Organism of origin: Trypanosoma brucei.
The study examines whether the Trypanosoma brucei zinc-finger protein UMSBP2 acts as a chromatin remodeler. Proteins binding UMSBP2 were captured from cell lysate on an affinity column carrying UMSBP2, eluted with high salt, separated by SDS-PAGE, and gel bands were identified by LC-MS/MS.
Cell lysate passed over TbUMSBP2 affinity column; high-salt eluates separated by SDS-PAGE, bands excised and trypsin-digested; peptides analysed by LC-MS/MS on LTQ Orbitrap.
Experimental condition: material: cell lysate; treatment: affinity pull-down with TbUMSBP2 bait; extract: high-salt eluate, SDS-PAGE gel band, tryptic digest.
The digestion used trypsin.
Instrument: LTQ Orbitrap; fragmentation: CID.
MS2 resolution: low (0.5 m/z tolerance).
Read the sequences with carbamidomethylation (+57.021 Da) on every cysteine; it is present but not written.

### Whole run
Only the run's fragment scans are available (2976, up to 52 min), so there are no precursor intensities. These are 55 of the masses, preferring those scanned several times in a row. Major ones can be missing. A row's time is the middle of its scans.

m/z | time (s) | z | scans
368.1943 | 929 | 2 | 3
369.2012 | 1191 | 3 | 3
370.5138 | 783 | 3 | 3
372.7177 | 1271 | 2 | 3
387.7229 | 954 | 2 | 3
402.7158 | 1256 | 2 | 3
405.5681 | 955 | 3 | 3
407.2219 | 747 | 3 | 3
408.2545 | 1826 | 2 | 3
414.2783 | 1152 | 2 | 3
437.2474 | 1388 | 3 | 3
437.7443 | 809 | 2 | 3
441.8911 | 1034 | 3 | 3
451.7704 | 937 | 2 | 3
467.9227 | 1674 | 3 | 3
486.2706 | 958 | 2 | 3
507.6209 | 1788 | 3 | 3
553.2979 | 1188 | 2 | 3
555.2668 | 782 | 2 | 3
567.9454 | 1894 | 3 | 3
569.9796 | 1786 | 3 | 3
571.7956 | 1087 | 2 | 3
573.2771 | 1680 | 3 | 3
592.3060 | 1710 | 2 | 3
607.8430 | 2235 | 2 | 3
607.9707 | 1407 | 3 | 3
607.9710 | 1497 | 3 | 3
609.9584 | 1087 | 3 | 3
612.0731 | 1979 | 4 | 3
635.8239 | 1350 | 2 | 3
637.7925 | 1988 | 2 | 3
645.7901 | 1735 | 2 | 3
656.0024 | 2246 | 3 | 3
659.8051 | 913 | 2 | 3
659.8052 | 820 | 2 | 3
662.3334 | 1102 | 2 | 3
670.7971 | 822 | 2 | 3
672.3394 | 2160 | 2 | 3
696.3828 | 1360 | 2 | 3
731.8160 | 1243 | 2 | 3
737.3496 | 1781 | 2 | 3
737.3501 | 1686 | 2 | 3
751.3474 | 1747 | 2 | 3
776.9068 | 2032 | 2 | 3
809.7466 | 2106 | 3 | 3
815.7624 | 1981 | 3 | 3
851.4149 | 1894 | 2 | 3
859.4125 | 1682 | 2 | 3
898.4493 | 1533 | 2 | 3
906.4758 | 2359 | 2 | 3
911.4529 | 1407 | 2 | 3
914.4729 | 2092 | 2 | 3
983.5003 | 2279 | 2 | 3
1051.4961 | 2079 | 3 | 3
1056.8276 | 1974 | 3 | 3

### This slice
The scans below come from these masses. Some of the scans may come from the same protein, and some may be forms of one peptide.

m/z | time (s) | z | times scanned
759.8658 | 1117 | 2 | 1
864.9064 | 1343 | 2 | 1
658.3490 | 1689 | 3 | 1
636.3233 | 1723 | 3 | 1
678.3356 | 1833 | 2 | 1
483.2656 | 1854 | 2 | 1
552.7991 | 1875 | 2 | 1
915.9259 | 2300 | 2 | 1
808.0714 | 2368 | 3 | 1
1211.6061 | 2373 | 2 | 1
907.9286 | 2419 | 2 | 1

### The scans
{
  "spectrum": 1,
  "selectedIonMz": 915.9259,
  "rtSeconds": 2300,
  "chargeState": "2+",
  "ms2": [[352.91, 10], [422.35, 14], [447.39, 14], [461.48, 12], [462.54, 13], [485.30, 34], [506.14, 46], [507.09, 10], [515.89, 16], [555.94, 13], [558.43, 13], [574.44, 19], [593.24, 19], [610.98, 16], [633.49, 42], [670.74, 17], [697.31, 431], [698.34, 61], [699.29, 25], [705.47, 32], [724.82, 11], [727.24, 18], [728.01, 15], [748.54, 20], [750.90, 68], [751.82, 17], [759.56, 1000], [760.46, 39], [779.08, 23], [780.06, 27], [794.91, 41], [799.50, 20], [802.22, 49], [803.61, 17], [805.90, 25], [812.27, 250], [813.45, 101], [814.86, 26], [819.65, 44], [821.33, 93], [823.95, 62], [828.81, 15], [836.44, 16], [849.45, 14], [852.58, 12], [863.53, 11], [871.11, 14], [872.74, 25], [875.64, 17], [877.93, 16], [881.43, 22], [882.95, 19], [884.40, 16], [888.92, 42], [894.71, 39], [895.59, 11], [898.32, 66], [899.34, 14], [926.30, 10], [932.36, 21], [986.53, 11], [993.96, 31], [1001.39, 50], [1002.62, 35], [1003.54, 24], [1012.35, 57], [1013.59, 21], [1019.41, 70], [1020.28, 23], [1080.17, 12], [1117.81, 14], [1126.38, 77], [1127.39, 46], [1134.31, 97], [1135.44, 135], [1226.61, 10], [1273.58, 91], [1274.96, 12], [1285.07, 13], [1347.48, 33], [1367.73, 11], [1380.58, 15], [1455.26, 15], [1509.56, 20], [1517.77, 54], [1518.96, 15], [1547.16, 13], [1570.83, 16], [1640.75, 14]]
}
Assigned peaks:
  485.30 y3
  697.31 y5
  698.34 y5 isotope
  705.47 b6
  759.56 y12 2+
  802.22 b7-NH3
  812.27 y6
  813.45 y6 isotope
  823.95 y13 2+
  1001.39 b9-H2O
  1012.35 y8
  1019.41 b9
  1020.28 b9 isotope
  1126.38 y9
  1127.39 y9 isotope
  1134.31 b10
  1273.58 y10
  1509.56 b13
  1517.77 y12
  1518.96 y12 isotope
Proposed peptide: ALEPFFNSLDPDYM[Oxidation]R
Confidence in the match: high, 99%
Other candidates: none

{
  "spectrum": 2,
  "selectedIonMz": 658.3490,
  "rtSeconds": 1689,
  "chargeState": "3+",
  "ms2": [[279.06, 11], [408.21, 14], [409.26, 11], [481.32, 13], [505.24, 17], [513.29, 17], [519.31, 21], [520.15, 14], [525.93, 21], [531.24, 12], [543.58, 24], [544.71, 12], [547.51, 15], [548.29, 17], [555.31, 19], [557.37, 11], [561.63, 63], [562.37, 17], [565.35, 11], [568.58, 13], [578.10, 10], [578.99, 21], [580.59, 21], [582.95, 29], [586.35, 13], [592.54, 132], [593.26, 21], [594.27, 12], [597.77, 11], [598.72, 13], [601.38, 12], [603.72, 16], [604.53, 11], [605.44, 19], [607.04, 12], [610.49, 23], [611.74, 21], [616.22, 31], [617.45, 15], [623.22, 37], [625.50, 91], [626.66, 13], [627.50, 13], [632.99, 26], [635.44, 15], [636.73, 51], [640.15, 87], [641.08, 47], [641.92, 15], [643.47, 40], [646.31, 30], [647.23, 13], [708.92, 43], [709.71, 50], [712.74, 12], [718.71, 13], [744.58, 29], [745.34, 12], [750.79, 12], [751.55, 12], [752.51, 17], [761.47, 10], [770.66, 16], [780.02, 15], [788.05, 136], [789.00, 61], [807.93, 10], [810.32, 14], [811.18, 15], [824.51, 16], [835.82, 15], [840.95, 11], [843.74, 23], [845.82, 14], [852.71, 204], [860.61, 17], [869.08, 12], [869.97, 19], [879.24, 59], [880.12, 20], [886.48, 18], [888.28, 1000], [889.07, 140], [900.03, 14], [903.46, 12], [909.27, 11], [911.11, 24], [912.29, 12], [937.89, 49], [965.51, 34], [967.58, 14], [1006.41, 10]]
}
Assigned peaks:
  592.54 y15 3+
  611.74 b12 2+
  625.50 y16 3+
  708.92 y11 2+
  744.58 y12 2+
  788.05 y13 2+
  852.71 y14 2+
  888.28 y15 2+
  965.51 y7
Proposed peptide: VVAESAGEHKITWNYIR
Confidence in the match: high, 99%
Other candidates: none

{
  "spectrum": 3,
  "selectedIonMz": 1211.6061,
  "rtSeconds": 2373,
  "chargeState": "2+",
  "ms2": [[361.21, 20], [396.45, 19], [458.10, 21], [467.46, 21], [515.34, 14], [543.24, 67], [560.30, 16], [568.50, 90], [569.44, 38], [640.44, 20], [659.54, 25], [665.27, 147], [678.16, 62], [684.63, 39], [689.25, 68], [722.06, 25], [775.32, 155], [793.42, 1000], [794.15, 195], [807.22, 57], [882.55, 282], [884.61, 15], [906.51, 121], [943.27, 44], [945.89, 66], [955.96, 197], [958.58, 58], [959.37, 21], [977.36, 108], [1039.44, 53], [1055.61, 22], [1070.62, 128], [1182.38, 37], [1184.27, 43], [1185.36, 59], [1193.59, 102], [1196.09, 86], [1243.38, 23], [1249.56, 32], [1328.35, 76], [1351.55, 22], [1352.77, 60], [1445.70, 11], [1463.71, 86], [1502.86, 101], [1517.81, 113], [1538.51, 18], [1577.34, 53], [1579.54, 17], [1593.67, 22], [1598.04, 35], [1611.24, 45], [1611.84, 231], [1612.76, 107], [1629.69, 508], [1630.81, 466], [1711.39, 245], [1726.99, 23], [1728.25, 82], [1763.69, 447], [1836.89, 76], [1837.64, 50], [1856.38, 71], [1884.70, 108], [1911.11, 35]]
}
Assigned peaks:
  568.50 y5
  569.44 y5 isotope
  659.54 b6
  775.32 y8-H2O
  793.42 y8
  882.55 y18 2+
  906.51 y9
  955.96 y19 2+
  977.36 y10
  1070.62 b10
  1352.77 y14
  1445.70 b14
  1463.71 y15-NH3
  1611.84 b16-H2O
  1612.76 b16-H2O isotope
  1629.69 b16
  1630.81 b16 isotope
  1726.99 b17
  1763.69 y18
  1836.89 b19-H2O
  1911.11 y19
Proposed peptide: VLDALFPSVQGGTCAIPGAFGCGK
Confidence in the match: fairly high, 90%
Other candidates: none

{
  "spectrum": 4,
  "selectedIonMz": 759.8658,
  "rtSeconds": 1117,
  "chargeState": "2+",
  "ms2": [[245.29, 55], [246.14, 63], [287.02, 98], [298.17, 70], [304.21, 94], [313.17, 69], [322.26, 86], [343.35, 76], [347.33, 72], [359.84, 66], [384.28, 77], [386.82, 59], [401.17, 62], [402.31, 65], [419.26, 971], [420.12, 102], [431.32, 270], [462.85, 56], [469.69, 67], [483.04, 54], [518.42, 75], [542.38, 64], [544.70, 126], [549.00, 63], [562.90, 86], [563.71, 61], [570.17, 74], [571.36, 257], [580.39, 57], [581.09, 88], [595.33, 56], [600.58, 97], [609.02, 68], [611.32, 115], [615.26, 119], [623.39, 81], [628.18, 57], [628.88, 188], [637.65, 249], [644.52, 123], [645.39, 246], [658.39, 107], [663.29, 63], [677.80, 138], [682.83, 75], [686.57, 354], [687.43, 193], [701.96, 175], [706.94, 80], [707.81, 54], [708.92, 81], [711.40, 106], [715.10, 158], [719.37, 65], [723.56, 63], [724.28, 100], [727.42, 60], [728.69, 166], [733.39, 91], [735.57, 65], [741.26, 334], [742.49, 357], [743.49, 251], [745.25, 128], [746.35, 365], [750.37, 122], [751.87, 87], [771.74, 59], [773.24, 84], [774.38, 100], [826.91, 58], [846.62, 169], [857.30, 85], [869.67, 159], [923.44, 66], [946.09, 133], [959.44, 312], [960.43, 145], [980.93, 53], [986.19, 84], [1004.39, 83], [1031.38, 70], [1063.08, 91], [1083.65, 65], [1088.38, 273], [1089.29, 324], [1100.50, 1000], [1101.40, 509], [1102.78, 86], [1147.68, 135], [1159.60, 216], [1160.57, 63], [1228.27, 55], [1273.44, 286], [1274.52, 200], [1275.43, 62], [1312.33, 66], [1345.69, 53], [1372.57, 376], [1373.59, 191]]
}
Assigned peaks:
  246.14 y2
  287.02 b2-NH3
  304.21 b2
  401.17 b3-H2O
  402.31 b3-NH3
  419.26 b3
  420.12 b3 isotope
  431.32 y4
  644.52 b5
  686.57 y12 2+
  746.35 y7
  773.24 b6
  857.30 y8-H2O
  959.44 b8
  960.43 b8 isotope
  1088.38 b9
  1100.50 y10
  1101.40 y10 isotope
  1159.60 b10
  1160.57 b10 isotope
  1273.44 b11
  1274.52 b11 isotope
  1372.57 b12
  1373.59 b12 isotope
Proposed peptide: FRDPQEGEEANVK
Confidence in the match: high, 98%
Other candidates: none

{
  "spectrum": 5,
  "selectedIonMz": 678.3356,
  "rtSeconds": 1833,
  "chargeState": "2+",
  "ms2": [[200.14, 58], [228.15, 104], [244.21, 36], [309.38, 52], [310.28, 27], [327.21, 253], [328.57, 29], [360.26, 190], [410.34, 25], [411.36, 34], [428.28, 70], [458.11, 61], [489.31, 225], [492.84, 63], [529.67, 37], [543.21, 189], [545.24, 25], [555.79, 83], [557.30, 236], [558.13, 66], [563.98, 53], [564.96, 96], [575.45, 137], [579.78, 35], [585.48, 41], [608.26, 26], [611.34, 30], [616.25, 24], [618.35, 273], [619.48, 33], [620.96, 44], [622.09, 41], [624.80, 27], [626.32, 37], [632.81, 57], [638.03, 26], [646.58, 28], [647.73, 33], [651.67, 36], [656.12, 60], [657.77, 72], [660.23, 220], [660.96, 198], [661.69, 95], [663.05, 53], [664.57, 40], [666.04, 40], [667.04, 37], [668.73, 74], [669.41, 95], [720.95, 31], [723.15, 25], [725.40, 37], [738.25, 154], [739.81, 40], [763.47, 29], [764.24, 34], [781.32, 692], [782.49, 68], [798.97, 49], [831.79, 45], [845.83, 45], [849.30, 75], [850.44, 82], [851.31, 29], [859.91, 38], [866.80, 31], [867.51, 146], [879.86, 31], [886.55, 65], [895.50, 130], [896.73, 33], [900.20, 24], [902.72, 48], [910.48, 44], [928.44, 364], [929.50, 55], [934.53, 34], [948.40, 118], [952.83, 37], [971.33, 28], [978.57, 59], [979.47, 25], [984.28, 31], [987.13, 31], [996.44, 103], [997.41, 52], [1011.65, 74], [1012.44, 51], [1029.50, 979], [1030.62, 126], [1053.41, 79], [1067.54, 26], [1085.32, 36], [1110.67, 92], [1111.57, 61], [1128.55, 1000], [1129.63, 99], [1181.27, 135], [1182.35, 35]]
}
Assigned peaks:
  200.14 a2
  228.15 b2
  327.21 b3
  360.26 y3
  410.34 b4-H2O
  428.28 b4
  489.31 y4
  555.79 y9-H2O 2+
  557.30 b5-H2O
  558.13 b5-H2O isotope
  564.96 y9 2+
  575.45 b5
  618.35 y5
  619.48 y5 isotope
  669.41 parent-H2O 2+
  738.25 b6
  781.32 y6
  782.49 y6 isotope
  850.44 b7-NH3
  851.31 b7-NH3 isotope
  867.51 b7
  910.48 y7-H2O
  928.44 y7
  929.50 y7 isotope
  978.57 b8-H2O
  996.44 b8
  997.41 b8 isotope
  1029.50 y8
  1030.62 y8 isotope
  1053.41 b9
  1128.55 y9
  1129.63 y9 isotope
Proposed peptide: NIVTFYEEGQR
Confidence in the match: high, 99%
Other candidates: none

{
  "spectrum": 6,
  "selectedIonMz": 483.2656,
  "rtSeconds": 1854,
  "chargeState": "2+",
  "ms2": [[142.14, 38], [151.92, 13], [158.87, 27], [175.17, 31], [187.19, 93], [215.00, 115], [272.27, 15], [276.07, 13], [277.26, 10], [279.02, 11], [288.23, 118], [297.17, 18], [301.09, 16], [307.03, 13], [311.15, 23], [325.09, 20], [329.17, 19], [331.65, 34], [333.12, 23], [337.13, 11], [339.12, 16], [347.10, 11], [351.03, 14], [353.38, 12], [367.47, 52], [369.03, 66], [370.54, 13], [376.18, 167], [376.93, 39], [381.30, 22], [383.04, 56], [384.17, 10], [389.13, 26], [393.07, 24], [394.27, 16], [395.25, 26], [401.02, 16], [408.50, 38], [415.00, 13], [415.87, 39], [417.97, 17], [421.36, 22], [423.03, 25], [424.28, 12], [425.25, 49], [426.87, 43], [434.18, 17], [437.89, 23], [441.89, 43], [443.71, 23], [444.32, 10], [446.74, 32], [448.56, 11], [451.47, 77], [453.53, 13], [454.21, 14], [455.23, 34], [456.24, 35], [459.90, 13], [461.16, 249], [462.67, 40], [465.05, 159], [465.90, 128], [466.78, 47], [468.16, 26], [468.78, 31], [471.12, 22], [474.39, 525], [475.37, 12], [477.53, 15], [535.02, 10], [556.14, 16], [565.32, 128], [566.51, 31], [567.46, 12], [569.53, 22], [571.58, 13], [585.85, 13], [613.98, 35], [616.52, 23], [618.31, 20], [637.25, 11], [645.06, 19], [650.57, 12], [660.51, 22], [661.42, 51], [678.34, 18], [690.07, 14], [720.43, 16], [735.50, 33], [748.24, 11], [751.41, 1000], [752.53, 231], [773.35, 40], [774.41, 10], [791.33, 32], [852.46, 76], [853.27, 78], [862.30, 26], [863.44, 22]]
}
Assigned peaks:
  175.17 y1
  187.19 a2
  215.00 b2
  288.23 y2
  376.18 y5 2+
  474.39 parent-H2O 2+
  565.32 y4
  566.51 y4 isotope
  751.41 y5
  752.53 y5 isotope
  773.35 b6-H2O
  791.33 b6
  852.46 y6
Proposed peptide: ITWNYIR
Confidence in the match: fairly high, 90%
Other candidates: none

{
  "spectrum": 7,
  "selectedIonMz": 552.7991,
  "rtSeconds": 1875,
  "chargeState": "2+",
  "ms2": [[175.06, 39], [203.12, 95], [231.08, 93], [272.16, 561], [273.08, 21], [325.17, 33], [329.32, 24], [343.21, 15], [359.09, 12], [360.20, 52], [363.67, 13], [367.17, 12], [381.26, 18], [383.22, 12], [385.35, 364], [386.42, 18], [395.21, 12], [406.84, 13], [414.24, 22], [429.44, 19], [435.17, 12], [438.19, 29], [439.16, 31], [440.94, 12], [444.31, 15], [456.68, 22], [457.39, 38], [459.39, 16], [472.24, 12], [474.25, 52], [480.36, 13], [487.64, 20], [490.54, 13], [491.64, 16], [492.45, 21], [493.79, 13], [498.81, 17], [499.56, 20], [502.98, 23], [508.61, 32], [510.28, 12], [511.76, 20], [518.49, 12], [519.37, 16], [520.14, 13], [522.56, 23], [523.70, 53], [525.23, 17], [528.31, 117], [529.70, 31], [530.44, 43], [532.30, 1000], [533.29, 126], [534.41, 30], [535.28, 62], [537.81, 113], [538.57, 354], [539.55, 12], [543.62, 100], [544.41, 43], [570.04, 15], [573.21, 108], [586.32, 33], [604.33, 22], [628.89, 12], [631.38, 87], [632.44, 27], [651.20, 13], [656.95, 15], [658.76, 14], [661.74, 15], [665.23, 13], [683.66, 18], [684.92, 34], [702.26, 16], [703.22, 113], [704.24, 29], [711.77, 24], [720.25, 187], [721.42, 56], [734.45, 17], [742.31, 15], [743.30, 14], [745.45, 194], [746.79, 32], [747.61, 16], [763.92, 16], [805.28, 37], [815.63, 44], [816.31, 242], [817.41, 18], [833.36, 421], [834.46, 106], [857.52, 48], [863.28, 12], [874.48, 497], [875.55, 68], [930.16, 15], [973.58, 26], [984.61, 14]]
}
Assigned peaks:
  175.06 y1
  203.12 a2
  231.08 b2
  272.16 y2
  360.20 b3
  385.35 y3
  386.42 y3 isotope
  474.25 b4
  532.30 y4
  533.29 y4 isotope
  543.62 parent-H2O 2+
  573.21 b5
  631.38 y5
  632.44 y5 isotope
  703.22 b6-NH3
  704.24 b6-NH3 isotope
  720.25 b6
  721.42 b6 isotope
  745.45 y6
  816.31 b7-NH3
  817.41 b7-NH3 isotope
  833.36 b7
  834.46 b7 isotope
  857.52 y7-NH3
  874.48 y7
  875.55 y7 isotope
  973.58 y8
Proposed peptide: MVENVFIPR
Confidence in the match: high, 99%
Other candidates: none

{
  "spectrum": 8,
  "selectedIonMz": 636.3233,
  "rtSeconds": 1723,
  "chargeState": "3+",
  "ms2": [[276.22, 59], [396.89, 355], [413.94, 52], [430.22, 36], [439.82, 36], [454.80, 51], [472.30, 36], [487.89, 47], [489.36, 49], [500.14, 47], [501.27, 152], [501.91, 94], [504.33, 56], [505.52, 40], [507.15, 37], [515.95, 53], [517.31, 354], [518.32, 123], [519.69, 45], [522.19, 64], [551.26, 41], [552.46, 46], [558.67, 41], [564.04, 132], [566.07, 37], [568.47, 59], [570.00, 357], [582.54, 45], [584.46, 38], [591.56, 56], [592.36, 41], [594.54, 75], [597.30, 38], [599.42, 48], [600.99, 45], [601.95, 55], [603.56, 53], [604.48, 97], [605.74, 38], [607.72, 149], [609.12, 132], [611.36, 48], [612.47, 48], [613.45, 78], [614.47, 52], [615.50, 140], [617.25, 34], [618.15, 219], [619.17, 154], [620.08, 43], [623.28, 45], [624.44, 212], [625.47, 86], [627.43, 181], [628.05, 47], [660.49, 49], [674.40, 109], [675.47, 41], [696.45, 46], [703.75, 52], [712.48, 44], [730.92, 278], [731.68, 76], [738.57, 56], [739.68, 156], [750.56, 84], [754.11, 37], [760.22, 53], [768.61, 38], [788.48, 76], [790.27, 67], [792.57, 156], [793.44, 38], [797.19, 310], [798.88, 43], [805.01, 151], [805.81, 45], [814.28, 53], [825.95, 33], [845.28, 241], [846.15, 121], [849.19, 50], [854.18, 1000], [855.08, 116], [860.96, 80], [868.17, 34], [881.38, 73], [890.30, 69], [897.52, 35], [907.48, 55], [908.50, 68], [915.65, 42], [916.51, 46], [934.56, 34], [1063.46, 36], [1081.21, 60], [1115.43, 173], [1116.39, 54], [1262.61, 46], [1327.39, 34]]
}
Assigned peaks:
  396.89 y6 2+
  430.22 b4
  517.31 y4
  518.32 y4 isotope
  570.00 y13 3+
  607.72 y14 3+
  611.36 y9 2+
  627.43 y5-H2O
  739.68 y11 2+
  792.57 y6
  793.44 y6 isotope
  797.19 y12 2+
  814.28 b7
  845.28 y13-H2O 2+ or y13-NH3 2+
  854.18 y13 2+
  907.48 y7
  1115.43 b9
  1116.39 b9 isotope
  1262.61 b10
Proposed peptide: SLNDQKQWDFKPCLK
Confidence in the match: high, 99%
Other candidates: none

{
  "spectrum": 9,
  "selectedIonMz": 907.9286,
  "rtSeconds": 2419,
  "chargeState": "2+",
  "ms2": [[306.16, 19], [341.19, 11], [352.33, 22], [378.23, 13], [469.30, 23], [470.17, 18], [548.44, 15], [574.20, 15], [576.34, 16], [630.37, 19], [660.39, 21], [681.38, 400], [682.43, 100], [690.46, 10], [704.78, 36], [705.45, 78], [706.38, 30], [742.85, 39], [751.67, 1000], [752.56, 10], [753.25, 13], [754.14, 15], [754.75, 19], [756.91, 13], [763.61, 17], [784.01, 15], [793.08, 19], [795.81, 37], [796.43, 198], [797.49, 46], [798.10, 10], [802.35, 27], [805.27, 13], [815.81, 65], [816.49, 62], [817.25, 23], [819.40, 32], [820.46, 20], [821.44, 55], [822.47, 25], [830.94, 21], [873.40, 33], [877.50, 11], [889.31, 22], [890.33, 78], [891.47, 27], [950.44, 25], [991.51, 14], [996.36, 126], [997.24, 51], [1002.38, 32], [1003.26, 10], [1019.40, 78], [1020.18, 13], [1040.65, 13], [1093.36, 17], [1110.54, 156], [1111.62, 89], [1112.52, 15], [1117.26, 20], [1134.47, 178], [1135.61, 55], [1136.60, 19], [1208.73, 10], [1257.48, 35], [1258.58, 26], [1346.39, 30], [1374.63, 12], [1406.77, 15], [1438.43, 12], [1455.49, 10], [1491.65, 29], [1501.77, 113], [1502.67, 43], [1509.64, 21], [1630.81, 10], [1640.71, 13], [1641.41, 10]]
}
Relative to scan 1, the neutral mass is about 15.99 Da lighter. Shared peaks include scan 1's b6, b9, b10 and b13. Moved by the same mass: that scan's y3 to 469.30, y5 to 681.38, y6 to 796.43, y8 to 996.36, y9 to 1110.54.
Assigned peaks:
  469.30 y3
  681.38 y5
  682.43 y5 isotope
  705.45 b6
  706.38 b6 isotope
  751.67 y12 2+
  796.43 y6
  797.49 y6 isotope
  802.35 b7-NH3
  815.81 y13 2+
  819.40 b7
  820.46 b7 isotope
  889.31 b8-NH3
  996.36 y8
  997.24 y8 isotope
  1019.40 b9
  1110.54 y9
  1111.62 y9 isotope
  1134.47 b10
  1135.61 b10 isotope
  1257.48 y10
  1258.58 y10 isotope
  1491.65 b13-H2O
  1501.77 y12
  1502.67 y12 isotope
  1509.64 b13
Proposed peptide: ALEPFFNSLDPDYMR
Confidence in the match: high, 99%
Other candidates: none

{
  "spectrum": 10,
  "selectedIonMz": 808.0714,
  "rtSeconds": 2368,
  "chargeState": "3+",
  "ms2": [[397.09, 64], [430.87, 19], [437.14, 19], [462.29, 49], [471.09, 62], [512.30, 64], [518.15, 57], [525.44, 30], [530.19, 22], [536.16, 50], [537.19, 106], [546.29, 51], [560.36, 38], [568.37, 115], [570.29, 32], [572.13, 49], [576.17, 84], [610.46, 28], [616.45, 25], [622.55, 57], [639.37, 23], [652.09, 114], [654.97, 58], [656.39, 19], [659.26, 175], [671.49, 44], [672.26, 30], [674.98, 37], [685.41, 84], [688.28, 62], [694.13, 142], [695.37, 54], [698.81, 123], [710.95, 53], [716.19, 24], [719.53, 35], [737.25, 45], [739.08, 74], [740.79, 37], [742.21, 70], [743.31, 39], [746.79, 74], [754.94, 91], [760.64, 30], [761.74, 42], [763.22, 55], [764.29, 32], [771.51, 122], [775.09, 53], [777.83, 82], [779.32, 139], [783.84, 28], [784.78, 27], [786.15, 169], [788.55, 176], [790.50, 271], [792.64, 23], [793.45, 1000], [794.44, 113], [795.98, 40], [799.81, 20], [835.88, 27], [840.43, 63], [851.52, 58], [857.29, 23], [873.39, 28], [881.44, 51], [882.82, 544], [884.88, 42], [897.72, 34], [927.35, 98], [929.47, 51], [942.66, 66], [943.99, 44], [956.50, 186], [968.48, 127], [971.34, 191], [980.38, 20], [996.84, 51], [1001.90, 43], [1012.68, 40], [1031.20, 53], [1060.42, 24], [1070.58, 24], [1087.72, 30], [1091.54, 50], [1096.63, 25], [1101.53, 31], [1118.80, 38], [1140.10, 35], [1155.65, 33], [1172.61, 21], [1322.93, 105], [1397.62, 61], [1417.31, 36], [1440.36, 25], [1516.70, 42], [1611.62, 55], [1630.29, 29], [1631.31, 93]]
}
Same neutral mass as scan 3, at another charge and at about the same time. The peaks in common include that scan's b6, b10, y5, y8 and y18 2+.
Assigned peaks:
  512.30 b5
  568.37 y5
  639.37 y6
  659.26 b6
  790.50 y16 2+
  793.45 y8
  794.44 y8 isotope
  882.82 y18 2+
  942.66 b9
  1012.68 y20 2+
  1070.58 b10
  1516.70 b15
Proposed peptide: VLDALFPSVQGGTCAIPGAFGCGK
Confidence in the match: fairly high, 90%
Other candidates: none

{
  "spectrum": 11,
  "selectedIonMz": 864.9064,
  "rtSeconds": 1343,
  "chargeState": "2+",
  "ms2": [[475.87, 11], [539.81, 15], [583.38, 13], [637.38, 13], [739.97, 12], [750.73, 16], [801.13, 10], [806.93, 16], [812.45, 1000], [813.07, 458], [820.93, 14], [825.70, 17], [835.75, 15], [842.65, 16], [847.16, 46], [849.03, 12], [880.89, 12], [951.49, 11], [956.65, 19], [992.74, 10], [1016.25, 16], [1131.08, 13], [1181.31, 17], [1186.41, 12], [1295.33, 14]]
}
Assigned peaks: -
Proposed peptide: unknown

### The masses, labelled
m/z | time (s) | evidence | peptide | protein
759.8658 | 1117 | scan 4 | FRDPQEGEEANVK | Tb04.5E12.370
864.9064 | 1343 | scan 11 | unknown | -
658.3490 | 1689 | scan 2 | VVAESAGEHKITWNYIR | Tb04.5E12.370
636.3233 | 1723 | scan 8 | SLNDQKQWDFKPCLK | Tb04.5E12.370
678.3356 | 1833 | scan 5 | NIVTFYEEGQR | Tb04.5E12.370
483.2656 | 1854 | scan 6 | ITWNYIR | Tb04.5E12.370
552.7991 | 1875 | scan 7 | MVENVFIPR | Tb04.5E12.370
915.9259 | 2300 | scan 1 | ALEPFFNSLDPDYM[Oxidation]R | Tb04.5E12.370
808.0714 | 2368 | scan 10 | VLDALFPSVQGGTCAIPGAFGCGK | Tb04.5E12.370
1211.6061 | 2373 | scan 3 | VLDALFPSVQGGTCAIPGAFGCGK | Tb04.5E12.370
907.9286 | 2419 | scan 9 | ALEPFFNSLDPDYMR | Tb04.5E12.370

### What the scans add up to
- Scans 1, 2, 3, 4, 5, 6, 7, 8, 9 and 10: 8 peptides of H(+)-transporting two-sector ATPase (Tb04.5E12.370, Q580D6). These scans cover residues 108-116, 122-136, 228-251, 455-469, 538-565 and 580-592 of its 610 residues.